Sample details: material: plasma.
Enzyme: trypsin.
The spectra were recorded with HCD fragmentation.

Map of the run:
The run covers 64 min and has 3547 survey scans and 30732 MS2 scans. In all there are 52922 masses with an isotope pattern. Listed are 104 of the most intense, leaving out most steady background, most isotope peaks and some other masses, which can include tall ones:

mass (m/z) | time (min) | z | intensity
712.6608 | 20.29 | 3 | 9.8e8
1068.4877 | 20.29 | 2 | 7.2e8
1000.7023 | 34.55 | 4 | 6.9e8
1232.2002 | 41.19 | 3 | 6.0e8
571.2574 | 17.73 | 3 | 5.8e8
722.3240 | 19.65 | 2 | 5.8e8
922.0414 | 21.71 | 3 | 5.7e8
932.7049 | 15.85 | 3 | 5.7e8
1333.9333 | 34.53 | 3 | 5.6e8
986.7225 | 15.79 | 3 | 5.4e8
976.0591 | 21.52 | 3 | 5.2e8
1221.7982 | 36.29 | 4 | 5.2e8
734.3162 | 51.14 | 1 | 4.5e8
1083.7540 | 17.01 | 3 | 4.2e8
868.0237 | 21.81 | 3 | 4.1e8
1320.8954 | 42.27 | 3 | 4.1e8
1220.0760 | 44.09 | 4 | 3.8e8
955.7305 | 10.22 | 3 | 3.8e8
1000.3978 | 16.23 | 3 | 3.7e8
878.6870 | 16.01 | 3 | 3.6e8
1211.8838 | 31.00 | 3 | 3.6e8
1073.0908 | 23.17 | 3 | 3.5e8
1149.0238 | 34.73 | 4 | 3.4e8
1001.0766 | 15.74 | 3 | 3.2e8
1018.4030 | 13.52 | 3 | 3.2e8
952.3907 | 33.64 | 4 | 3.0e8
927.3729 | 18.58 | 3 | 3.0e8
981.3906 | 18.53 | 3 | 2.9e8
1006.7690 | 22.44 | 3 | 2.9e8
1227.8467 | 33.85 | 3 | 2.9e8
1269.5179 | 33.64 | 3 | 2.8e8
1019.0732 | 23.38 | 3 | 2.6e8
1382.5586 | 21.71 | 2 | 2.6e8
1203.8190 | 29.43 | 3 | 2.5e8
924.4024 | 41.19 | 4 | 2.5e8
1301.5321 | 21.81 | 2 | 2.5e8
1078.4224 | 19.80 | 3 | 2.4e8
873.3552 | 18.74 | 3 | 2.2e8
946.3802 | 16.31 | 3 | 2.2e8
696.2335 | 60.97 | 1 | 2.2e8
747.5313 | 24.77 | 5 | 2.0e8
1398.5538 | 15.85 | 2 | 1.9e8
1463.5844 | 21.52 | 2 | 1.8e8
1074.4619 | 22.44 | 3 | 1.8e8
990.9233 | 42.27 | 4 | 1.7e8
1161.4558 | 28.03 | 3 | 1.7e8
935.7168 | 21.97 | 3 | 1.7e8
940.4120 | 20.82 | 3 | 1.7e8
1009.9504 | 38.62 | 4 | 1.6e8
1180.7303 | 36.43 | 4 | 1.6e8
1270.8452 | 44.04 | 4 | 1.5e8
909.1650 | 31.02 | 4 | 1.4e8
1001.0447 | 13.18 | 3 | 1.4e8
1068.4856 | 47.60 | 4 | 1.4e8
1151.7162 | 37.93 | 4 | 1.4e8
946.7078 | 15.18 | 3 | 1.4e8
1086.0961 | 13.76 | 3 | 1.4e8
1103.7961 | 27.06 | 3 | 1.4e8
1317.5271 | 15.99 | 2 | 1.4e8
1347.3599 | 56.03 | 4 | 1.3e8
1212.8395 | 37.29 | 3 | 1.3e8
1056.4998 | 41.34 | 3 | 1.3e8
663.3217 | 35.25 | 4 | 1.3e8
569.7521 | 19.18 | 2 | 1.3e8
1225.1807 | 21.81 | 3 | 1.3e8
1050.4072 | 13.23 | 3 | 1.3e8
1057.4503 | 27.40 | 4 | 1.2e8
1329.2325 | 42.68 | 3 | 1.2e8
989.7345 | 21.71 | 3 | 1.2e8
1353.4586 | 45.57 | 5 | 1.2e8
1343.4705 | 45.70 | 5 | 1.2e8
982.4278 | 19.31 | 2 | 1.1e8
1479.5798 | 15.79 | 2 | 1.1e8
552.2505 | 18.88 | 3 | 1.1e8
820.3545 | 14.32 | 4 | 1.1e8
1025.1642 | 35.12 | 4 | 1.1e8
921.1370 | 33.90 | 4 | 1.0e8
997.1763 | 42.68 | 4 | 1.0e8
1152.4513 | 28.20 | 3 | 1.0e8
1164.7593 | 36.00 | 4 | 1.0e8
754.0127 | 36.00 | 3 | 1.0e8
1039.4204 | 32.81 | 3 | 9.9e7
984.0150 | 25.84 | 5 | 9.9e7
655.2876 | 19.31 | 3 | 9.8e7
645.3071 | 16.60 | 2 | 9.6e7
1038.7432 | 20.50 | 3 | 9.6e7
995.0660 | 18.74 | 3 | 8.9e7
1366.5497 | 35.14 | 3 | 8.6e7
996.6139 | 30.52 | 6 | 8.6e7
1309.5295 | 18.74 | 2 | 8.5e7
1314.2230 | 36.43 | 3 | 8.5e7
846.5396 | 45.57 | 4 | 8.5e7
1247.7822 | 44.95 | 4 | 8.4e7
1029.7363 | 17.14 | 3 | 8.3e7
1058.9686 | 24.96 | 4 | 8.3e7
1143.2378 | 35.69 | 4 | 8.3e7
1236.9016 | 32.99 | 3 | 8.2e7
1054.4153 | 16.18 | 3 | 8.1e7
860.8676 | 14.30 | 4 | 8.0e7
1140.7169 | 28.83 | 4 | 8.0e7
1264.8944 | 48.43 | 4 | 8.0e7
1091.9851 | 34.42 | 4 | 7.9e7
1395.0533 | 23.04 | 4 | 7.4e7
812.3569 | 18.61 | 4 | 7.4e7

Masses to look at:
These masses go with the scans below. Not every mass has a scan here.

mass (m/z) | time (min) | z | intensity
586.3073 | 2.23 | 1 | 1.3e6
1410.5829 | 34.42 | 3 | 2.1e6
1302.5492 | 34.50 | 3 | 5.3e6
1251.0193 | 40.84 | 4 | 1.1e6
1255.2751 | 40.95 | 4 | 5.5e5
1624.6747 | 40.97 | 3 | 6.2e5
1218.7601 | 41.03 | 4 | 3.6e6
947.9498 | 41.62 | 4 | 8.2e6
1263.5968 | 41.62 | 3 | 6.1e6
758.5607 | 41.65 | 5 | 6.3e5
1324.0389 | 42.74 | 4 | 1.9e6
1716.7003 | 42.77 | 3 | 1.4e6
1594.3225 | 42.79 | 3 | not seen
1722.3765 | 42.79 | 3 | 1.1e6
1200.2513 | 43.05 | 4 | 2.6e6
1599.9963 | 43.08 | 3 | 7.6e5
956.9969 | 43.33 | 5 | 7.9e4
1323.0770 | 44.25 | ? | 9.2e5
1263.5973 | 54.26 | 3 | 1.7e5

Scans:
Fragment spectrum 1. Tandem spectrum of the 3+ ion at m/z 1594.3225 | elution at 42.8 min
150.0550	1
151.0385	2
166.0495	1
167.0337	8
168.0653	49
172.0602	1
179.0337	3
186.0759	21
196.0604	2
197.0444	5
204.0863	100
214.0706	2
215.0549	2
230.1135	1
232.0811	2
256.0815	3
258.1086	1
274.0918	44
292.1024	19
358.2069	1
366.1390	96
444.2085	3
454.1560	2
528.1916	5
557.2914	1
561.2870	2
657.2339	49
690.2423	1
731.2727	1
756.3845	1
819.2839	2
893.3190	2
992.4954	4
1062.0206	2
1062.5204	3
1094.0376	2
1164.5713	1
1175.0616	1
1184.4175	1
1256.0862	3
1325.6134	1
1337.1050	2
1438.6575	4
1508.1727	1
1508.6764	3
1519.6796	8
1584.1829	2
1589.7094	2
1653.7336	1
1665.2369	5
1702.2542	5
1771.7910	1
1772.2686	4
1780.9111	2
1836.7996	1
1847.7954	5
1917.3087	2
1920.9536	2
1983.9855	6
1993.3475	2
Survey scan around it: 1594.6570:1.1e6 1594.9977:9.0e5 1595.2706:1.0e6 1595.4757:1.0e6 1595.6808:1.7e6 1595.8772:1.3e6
Assignments: 358.2069 -> y3 | 1164.5713 -> y9 | 444.2085 -> b4 | 557.2914 -> b5 | 756.3845 -> b7 | 168.0653 -> ox HexNAc-2H2O | 186.0759 -> ox HexNAc-H2O | 204.0863 -> ox HexNAc | 274.0918 -> ox NeuAc-H2O | 292.1024 -> ox NeuAc | 366.1390 -> ox HexHexNAc | 528.1916 -> ox Hex2HexNAc | 657.2339 -> ox HexHexNAcNeuAc | 1062.0206 -> Y1++ | 1325.6134 -> Y4++ | 230.1135 -> internal-QE-CO | 258.1086 -> internal-QE | 1062.5204 -> Y1++ 13C
Matches:
1) SVQEIQATFFYFTPN[+2861.0001]K [probable]

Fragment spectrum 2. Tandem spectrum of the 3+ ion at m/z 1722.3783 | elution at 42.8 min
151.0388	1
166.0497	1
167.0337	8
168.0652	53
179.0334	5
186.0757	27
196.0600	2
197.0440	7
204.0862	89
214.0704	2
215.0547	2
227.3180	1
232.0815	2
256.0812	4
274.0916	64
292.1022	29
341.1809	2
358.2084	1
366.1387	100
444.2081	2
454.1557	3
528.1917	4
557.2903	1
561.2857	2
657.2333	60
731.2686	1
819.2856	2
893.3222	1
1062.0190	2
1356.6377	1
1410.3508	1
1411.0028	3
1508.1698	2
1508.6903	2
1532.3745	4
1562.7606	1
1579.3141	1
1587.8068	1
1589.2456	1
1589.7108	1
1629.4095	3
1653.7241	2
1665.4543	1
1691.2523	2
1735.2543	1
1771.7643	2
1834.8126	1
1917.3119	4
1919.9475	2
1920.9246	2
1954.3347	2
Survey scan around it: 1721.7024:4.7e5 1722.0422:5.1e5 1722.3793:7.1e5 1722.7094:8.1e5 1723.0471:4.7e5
Assignments: 358.2084 -> y3 | 444.2081 -> b4 | 557.2903 -> b5 | 1562.7606 -> b13 | 341.1809 -> y3-NH3 | 1587.8068 -> y13-H2O | 168.0652 -> ox HexNAc-2H2O | 186.0757 -> ox HexNAc-H2O | 204.0862 -> ox HexNAc | 274.0916 -> ox NeuAc-H2O | 292.1022 -> ox NeuAc | 366.1387 -> ox HexHexNAc | 528.1917 -> ox Hex2HexNAc | 657.2333 -> ox HexHexNAcNeuAc | 1062.0190 -> Y1++ | 1919.9475 -> Y0
Matches:
1) SVQEIQATFFYFTPNK plus an N-glycan near 3244 Da; its composition is open, taking the precursor as the M+1 isotope peak [probable]

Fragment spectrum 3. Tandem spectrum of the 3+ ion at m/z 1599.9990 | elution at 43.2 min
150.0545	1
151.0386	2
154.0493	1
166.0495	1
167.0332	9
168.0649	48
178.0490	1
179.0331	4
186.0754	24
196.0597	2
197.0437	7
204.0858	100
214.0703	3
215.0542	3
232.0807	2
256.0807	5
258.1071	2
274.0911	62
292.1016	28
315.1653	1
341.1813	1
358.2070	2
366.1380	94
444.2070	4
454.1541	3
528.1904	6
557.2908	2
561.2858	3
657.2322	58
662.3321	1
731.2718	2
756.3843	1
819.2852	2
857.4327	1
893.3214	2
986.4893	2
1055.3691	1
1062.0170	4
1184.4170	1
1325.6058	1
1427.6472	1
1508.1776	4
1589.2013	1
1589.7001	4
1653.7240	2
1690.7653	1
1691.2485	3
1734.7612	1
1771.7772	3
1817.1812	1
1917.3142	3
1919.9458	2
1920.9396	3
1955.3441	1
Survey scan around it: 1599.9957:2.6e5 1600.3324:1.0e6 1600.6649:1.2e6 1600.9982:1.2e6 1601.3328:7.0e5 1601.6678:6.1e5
Assignments: 358.2070 -> y3 | 315.1653 -> b3 | 444.2070 -> b4 | 557.2908 -> b5 | 756.3843 -> b7 | 857.4327 -> b8 | 341.1813 -> y3-NH3 | 986.4893 -> b9-H2O | 168.0649 -> ox HexNAc-2H2O | 186.0754 -> ox HexNAc-H2O | 204.0858 -> ox HexNAc | 274.0911 -> ox NeuAc-H2O | 292.1016 -> ox NeuAc | 366.1380 -> ox HexHexNAc | 528.1904 -> ox Hex2HexNAc | 657.2322 -> ox HexHexNAcNeuAc | 1062.0170 -> Y1++ | 1325.6058 -> Y4++ | 1919.9458 -> Y0 | 258.1071 -> internal-QE | 1920.9396 -> Y0 13C
Matches:
1) SVQEIQATFFYFTPNK plus an N-glycan near 2878 Da; its composition is open [probable]

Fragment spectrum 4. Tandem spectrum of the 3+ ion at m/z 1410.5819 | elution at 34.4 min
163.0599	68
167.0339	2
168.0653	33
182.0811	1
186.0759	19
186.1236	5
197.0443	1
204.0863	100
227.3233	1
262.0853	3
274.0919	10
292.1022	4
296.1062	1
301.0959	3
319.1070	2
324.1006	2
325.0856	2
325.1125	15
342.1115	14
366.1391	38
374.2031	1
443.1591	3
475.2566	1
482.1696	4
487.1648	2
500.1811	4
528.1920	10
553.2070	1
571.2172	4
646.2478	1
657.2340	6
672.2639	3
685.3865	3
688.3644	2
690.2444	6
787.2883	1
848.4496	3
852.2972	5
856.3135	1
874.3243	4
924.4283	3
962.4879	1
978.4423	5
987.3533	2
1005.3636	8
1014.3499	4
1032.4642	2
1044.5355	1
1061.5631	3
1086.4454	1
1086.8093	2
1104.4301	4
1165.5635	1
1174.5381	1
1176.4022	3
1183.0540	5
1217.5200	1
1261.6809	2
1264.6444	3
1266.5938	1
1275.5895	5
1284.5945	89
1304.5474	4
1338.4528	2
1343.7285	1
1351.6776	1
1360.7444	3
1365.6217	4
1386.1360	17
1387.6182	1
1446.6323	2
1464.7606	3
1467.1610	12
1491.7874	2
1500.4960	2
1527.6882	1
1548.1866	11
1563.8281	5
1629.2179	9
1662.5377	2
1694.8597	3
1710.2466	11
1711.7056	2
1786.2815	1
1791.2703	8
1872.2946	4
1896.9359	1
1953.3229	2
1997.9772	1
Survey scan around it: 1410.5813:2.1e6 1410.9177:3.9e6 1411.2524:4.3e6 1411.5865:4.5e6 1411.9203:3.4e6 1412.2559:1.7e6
Assignments: 182.0811 -> y1 | 342.1115 -> y2 | 443.1591 -> y3 | 500.1811 -> y4 | 571.2172 -> y5 | 672.2639 -> y6 | 787.2883 -> y7 | 874.3243 -> y8 | 1005.3636 -> y9 | 1104.4301 -> y10 | 1217.5200 -> y11 | 1304.5474 -> y12 | 374.2031 -> b4 | 685.3865 -> b7 | 848.4496 -> b8 | 962.4879 -> b9 | 1061.5631 -> b10 | 1261.6809 -> b12 | 1360.7444 -> b13 | 1491.7874 -> b14 | 324.1006 -> y2-H2O | 482.1696 -> y4-H2O | 553.2070 -> y5-H2O | 856.3135 -> y8-H2O | 987.3533 -> y9-H2O | 1044.5355 -> b10-NH3 | 1343.7285 -> b13-NH3 | 168.0653 -> ox HexNAc-2H2O | 186.0759 -> ox HexNAc-H2O | 204.0863 -> ox HexNAc | 366.1391 -> ox HexHexNAc | 528.1920 -> ox Hex2HexNAc | 924.4283 -> Y2+++ | 978.4423 -> Y3+++ | 1032.4642 -> Y4+++ | 1183.0540 -> Y0++ | 1284.5945 -> Y1++ | 1386.1360 -> Y2++ | 1467.1610 -> Y3++ | 1548.1866 -> Y4++ | 1629.2179 -> Y5++ | 186.1236 -> internal-GK | 262.0853 -> internal-TC[+57.0215] | 301.0959 -> internal-GTC[+57.0215]-H2O | 319.1070 -> internal-GTC[+57.0215] | 475.2566 -> internal-PTLY | 688.3644 -> internal-PTLYNV
Matches:
1) STGKPTLYNVSLVMSDTAGTC[+57.0215]Y plus an N-glycan near 1865 Da; its composition is open [probable]

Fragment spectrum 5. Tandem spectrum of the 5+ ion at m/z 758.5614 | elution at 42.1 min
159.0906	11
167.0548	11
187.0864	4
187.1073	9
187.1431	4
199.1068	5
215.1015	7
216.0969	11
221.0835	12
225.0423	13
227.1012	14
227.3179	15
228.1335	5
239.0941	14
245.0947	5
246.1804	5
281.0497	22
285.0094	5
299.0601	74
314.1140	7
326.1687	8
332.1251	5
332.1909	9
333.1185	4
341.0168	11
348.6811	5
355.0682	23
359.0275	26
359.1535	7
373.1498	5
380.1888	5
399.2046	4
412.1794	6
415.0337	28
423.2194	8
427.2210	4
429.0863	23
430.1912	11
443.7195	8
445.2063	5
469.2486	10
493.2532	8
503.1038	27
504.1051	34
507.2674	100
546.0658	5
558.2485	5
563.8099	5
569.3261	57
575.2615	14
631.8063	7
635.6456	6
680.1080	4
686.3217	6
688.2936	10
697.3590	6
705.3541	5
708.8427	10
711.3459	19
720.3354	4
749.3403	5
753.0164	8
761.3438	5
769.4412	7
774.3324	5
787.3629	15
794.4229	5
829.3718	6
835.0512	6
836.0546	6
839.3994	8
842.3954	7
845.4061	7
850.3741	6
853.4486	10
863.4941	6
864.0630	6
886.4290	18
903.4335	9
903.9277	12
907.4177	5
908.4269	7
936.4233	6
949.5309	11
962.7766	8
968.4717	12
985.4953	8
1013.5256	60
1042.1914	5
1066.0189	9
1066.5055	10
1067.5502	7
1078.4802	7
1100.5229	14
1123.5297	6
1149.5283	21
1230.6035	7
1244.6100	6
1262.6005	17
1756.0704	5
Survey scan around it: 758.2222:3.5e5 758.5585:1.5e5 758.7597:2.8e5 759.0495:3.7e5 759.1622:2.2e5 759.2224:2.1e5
Assignments: 332.1909 -> y3 | 469.2486 -> y4 | 697.3590 -> y6 | 853.4486 -> y8 | 968.4717 -> y9 | 1067.5502 -> y10 | 1230.6035 -> y11 | 708.8427 -> y12++ | 839.3994 -> y14++ | 903.4335 -> y15++ | 635.6456 -> y16+++ | 1066.0189 -> y18++ | 1123.5297 -> y19++ | 835.0512 -> y21+++ | 864.0630 -> y22+++ | 199.1068 -> b2 | 427.2210 -> b4 | 688.2936 -> b6 | 787.3629 -> b7 | 886.4290 -> b8 | 985.4953 -> b9 | 1100.5229 -> b10 | 159.0906 -> imm. W | 903.9277 -> y15++ 13C
Matches:
1) TPEVTC[+57.0215]VVVDVSQEDPEVQFNWYVDGVEVHNAK [secure]

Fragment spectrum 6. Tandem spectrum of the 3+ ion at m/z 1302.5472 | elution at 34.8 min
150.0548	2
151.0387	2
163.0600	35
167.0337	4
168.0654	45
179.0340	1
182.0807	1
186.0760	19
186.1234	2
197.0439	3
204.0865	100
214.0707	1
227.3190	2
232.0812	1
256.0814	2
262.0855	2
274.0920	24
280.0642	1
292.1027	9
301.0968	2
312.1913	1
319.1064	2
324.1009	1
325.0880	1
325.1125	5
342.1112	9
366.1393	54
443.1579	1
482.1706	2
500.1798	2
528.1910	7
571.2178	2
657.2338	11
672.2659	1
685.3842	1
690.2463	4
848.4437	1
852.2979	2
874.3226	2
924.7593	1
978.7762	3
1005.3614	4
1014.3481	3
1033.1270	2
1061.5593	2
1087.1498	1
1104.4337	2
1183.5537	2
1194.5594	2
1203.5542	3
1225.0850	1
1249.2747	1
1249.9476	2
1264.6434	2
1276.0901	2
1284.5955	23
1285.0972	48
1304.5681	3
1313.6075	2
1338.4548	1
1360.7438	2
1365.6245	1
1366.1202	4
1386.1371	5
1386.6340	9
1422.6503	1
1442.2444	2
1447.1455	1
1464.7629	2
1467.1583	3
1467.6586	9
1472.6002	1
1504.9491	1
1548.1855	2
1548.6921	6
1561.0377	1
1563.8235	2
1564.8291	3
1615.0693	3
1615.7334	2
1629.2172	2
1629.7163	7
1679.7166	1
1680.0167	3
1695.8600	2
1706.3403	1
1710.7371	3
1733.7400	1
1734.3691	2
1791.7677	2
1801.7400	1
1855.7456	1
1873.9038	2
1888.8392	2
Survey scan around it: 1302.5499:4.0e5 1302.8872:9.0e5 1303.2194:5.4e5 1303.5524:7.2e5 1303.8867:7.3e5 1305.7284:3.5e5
Assignments: 182.0807 -> y1 | 342.1112 -> y2 | 443.1579 -> y3 | 500.1798 -> y4 | 571.2178 -> y5 | 672.2659 -> y6 | 874.3226 -> y8 | 1005.3614 -> y9 | 1104.4337 -> y10 | 685.3842 -> b7 | 848.4437 -> b8 | 1061.5593 -> b10 | 1360.7438 -> b13 | 324.1009 -> y2-H2O | 482.1706 -> y4-H2O | 168.0654 -> ox HexNAc-2H2O | 186.0760 -> ox HexNAc-H2O | 204.0865 -> ox HexNAc | 366.1393 -> ox HexHexNAc | 528.1910 -> ox Hex2HexNAc | 1284.5955 -> Y1++ | 1386.1371 -> Y2++ | 1467.1583 -> Y3++ | 1548.1855 -> Y4++ | 1629.2172 -> Y5++ | 186.1234 -> internal-GK | 262.0855 -> internal-TC[+57.0215] | 301.0968 -> internal-GTC[+57.0215]-H2O | 312.1913 -> internal-PTL | 319.1064 -> internal-GTC[+57.0215] | 1285.0972 -> Y1++ 13C | 1386.6340 -> Y2++ 13C | 1467.6586 -> Y3++ 13C | 1548.6921 -> Y4++ 13C | 1629.7163 -> Y5++ 13C
Matches:
1) STGKPTLYNVSLVMSDTAGTC[+57.0215]Y plus an N-glycan near 1541 Da; its composition is open [probable]

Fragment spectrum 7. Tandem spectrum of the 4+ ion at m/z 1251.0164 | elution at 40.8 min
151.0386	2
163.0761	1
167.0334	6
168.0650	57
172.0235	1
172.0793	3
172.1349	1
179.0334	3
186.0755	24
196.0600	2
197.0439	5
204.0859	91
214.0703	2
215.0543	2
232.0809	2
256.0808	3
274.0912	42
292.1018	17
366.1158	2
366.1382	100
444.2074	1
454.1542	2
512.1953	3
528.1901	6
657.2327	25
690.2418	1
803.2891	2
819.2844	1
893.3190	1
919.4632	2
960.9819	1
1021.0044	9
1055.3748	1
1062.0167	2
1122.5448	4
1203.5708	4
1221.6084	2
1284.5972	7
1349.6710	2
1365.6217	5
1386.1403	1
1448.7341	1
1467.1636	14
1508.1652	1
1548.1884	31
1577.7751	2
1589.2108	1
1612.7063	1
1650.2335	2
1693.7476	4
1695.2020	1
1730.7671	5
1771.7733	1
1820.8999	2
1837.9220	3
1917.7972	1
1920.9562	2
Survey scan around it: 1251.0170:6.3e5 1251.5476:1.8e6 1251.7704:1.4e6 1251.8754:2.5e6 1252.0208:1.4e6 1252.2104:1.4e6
Assignments: -
Matches: not identified

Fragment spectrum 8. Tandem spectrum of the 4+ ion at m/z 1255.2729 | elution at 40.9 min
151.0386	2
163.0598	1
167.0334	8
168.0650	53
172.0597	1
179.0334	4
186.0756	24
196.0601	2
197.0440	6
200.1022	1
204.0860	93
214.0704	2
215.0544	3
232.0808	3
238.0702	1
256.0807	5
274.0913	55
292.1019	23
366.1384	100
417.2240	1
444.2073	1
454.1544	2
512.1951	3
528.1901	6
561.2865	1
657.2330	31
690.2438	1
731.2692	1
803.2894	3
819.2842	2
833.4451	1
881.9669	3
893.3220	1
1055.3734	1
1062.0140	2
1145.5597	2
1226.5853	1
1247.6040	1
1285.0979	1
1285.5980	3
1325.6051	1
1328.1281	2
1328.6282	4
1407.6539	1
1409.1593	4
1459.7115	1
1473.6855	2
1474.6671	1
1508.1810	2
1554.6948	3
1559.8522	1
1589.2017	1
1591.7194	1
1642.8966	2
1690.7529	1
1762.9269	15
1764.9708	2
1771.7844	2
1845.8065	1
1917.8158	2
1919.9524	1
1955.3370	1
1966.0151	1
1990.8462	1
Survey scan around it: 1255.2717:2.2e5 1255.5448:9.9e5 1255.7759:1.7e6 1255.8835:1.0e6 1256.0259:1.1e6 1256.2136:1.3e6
Assignments: -
Matches: not identified

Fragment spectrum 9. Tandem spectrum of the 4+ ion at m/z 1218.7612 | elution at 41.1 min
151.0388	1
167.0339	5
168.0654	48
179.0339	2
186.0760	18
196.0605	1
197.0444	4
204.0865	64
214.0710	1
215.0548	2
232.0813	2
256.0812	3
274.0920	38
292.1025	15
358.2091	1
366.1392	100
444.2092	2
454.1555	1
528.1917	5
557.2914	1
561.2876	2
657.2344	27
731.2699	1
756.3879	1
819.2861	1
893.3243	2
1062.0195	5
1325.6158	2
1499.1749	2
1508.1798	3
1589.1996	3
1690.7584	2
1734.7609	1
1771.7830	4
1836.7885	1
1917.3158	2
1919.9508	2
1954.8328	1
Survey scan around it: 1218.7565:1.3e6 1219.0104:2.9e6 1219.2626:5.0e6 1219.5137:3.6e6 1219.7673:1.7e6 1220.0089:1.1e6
Assignments: 358.2091 -> y3 | 444.2092 -> b4 | 557.2914 -> b5 | 756.3879 -> b7 | 168.0654 -> ox HexNAc-2H2O | 186.0760 -> ox HexNAc-H2O | 204.0865 -> ox HexNAc | 274.0920 -> ox NeuAc-H2O | 292.1025 -> ox NeuAc | 366.1392 -> ox HexHexNAc | 528.1917 -> ox Hex2HexNAc | 657.2344 -> ox HexHexNAcNeuAc | 1062.0195 -> Y1++ | 1325.6158 -> Y4++ | 1919.9508 -> Y0
Matches:
1) SVQEIQATFFYFTPNK, glycosylated (about 2952 Da of glycan, composition uncertain) [probable]

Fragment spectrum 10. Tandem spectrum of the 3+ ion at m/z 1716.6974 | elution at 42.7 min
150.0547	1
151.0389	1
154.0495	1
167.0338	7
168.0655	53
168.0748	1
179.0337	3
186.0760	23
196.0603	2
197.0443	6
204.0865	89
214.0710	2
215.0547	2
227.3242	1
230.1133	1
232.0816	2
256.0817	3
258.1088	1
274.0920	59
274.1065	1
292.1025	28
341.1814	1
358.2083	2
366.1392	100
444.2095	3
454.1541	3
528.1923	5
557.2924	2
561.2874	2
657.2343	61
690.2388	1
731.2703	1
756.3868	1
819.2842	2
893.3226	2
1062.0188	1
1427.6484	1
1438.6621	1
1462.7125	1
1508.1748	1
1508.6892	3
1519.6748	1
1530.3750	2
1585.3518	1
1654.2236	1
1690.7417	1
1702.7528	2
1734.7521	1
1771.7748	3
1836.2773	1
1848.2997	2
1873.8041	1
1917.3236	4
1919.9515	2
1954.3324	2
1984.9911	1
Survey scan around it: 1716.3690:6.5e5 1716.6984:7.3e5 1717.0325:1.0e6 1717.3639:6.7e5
Assignments: 358.2083 -> y3 | 444.2095 -> b4 | 557.2924 -> b5 | 756.3868 -> b7 | 341.1814 -> y3-NH3 | 168.0655 -> ox HexNAc-2H2O | 186.0760 -> ox HexNAc-H2O | 204.0865 -> ox HexNAc | 274.0920 -> ox NeuAc-H2O | 292.1025 -> ox NeuAc | 366.1392 -> ox HexHexNAc | 528.1923 -> ox Hex2HexNAc | 657.2343 -> ox HexHexNAcNeuAc | 1062.0188 -> Y1++ | 1919.9515 -> Y0 | 230.1133 -> internal-QE-CO | 258.1088 -> internal-QE
Matches:
1) SVQEIQATFFYFTPN[+3226.1323]K picked at isotope +2 [probable]

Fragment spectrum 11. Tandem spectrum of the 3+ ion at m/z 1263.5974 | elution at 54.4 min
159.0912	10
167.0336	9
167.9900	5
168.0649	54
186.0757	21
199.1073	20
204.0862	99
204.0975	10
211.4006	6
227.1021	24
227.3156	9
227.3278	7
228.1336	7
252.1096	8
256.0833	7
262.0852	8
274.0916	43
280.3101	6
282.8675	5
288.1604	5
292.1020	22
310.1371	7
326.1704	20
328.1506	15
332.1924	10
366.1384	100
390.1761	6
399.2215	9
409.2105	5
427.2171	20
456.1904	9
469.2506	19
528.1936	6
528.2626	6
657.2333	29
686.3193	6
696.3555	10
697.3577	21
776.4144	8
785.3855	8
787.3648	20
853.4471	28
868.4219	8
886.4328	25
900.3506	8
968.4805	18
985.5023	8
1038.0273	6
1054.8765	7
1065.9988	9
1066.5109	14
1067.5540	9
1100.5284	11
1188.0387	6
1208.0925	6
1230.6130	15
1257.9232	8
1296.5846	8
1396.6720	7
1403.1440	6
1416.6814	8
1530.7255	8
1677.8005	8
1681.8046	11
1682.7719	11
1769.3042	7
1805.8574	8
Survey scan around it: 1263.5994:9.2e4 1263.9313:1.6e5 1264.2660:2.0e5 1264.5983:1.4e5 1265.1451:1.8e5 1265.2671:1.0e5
Same neutral mass as scan 5, in a different charge state, but 12 min later. Shared peaks include that scan's y3, y4, y6, y8, y9, y10, y11 and y18++.
Assignments: 332.1924 -> y3 | 469.2506 -> y4 | 697.3577 -> y6 | 853.4471 -> y8 | 968.4805 -> y9 | 1067.5540 -> y10 | 1230.6130 -> y11 | 1416.6814 -> y12 | 1530.7255 -> y13 | 1677.8005 -> y14 | 1805.8574 -> y15 | 1065.9988 -> y18++ | 1188.0387 -> y20++ | 1681.8046 -> y29++ | 199.1073 -> b2 | 328.1506 -> b3 | 427.2171 -> b4 | 528.2626 -> b5 | 787.3648 -> b7 | 886.4328 -> b8 | 985.5023 -> b9 | 1100.5284 -> b10 | 310.1371 -> b3-H2O | 409.2105 -> b4-H2O | 868.4219 -> b8-H2O | 1396.6720 -> b13-H2O | 399.2215 -> a4 | 1257.9232 -> precursor-NH3+++ | 326.1704 -> internal-PEV | 390.1761 -> internal-QFN | 686.3193 -> internal-PEVTC[+57.0215]V | 159.0912 -> imm. W
Matches:
1) TPEVTC[+57.0215]VVVDVSQEDPEVQFNWYVDGVEVHNAK [secure]

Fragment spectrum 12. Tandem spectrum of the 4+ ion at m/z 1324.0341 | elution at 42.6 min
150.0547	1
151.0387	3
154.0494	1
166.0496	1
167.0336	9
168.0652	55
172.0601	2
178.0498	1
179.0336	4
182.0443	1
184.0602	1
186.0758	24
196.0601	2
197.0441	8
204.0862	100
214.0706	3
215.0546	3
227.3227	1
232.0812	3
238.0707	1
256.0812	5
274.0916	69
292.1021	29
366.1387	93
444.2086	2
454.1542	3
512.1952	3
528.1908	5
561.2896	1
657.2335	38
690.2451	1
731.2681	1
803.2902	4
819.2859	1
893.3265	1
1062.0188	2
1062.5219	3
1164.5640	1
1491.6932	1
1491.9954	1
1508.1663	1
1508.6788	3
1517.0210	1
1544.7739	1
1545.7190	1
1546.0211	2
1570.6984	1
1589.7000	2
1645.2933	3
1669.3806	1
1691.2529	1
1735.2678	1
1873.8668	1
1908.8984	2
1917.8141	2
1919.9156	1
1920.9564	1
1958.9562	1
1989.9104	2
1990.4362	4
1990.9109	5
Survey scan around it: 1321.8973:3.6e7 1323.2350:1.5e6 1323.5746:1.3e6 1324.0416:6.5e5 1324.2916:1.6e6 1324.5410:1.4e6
Assignments: -
Matches: unknown

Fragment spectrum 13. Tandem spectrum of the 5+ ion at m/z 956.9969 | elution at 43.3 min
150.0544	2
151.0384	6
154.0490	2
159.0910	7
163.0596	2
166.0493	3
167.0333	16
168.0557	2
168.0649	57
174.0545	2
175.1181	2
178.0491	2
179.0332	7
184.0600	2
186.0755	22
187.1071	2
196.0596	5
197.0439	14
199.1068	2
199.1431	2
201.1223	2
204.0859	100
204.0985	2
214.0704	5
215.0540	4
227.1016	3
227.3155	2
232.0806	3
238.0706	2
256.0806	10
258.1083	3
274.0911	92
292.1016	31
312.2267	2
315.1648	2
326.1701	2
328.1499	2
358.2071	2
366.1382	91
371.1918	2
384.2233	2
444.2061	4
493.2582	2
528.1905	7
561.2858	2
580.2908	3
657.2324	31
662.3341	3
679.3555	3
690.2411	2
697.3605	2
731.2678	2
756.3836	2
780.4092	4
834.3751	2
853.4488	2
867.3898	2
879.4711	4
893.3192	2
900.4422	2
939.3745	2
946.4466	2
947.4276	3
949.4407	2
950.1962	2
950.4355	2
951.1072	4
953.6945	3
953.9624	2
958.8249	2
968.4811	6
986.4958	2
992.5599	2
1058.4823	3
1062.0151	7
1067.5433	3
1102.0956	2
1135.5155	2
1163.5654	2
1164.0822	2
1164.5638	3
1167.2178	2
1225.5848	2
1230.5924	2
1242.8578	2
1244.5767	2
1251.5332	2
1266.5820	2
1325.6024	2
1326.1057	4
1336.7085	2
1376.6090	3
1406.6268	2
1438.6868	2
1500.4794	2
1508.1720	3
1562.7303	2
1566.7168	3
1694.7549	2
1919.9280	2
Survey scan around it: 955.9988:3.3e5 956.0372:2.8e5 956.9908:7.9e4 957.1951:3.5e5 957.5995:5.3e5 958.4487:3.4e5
Assignments: 358.2071 -> y3 | 1164.5638 -> y9 | 187.1071 -> b2 | 315.1648 -> b3 | 444.2061 -> b4 | 756.3836 -> b7 | 1562.7303 -> b13 | 986.4958 -> b9-H2O | 168.0649 -> ox HexNAc-2H2O | 186.0755 -> ox HexNAc-H2O | 204.0859 -> ox HexNAc | 274.0911 -> ox NeuAc-H2O | 292.1016 -> ox NeuAc | 366.1382 -> ox HexHexNAc | 528.1905 -> ox Hex2HexNAc | 657.2324 -> ox HexHexNAcNeuAc | 1062.0151 -> Y1++ | 1244.5767 -> Y3++ | 1325.6024 -> Y4++ | 1406.6268 -> Y5++ | 1919.9280 -> Y0 | 199.1068 -> internal-TP | 258.1083 -> internal-QE | 371.1918 -> internal-QEI | 1326.1057 -> Y4++ 13C
Matches:
1) SVQEIQATFFYFTPN[+2861.0001]K [probable]

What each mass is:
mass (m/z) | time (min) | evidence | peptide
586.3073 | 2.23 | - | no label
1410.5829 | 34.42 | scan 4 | STGKPTLYNVSLVMSDTAGTC[+57.0215]Y, glycosylated (about 1865 Da of glycan, composition uncertain)
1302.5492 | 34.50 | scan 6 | STGKPTLYNVSLVMSDTAGTC[+57.0215]Y carrying about 1541 Da of N-glycan of unsettled composition
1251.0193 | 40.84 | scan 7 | no label
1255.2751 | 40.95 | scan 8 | no label
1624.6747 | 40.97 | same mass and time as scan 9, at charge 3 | SVQEIQATFFYFTPNK plus an N-glycan near 2952 Da; its composition is open
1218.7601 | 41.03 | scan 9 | SVQEIQATFFYFTPNK, glycosylated (about 2952 Da of glycan, composition uncertain)
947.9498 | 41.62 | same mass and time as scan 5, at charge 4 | TPEVTC[+57.0215]VVVDVSQEDPEVQFNWYVDGVEVHNAK
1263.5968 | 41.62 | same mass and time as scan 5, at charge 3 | TPEVTC[+57.0215]VVVDVSQEDPEVQFNWYVDGVEVHNAK
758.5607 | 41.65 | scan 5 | TPEVTC[+57.0215]VVVDVSQEDPEVQFNWYVDGVEVHNAK
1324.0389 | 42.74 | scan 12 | no label
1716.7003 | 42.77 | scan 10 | SVQEIQATFFYFTPN[+3226.1323]K picked at isotope +2
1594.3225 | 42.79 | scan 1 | SVQEIQATFFYFTPN[+2861.0001]K
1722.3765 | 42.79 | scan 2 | SVQEIQATFFYFTPNK carrying about 3244 Da of N-glycan of unsettled composition, taking the precursor as the M+1 isotope peak
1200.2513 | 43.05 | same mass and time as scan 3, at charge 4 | SVQEIQATFFYFTPNK plus an N-glycan near 2878 Da; its composition is open
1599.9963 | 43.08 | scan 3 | SVQEIQATFFYFTPNK carrying about 2878 Da of N-glycan of unsettled composition
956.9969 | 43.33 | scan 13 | SVQEIQATFFYFTPN[+2861.0001]K
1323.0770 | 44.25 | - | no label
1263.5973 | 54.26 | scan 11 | TPEVTC[+57.0215]VVVDVSQEDPEVQFNWYVDGVEVHNAK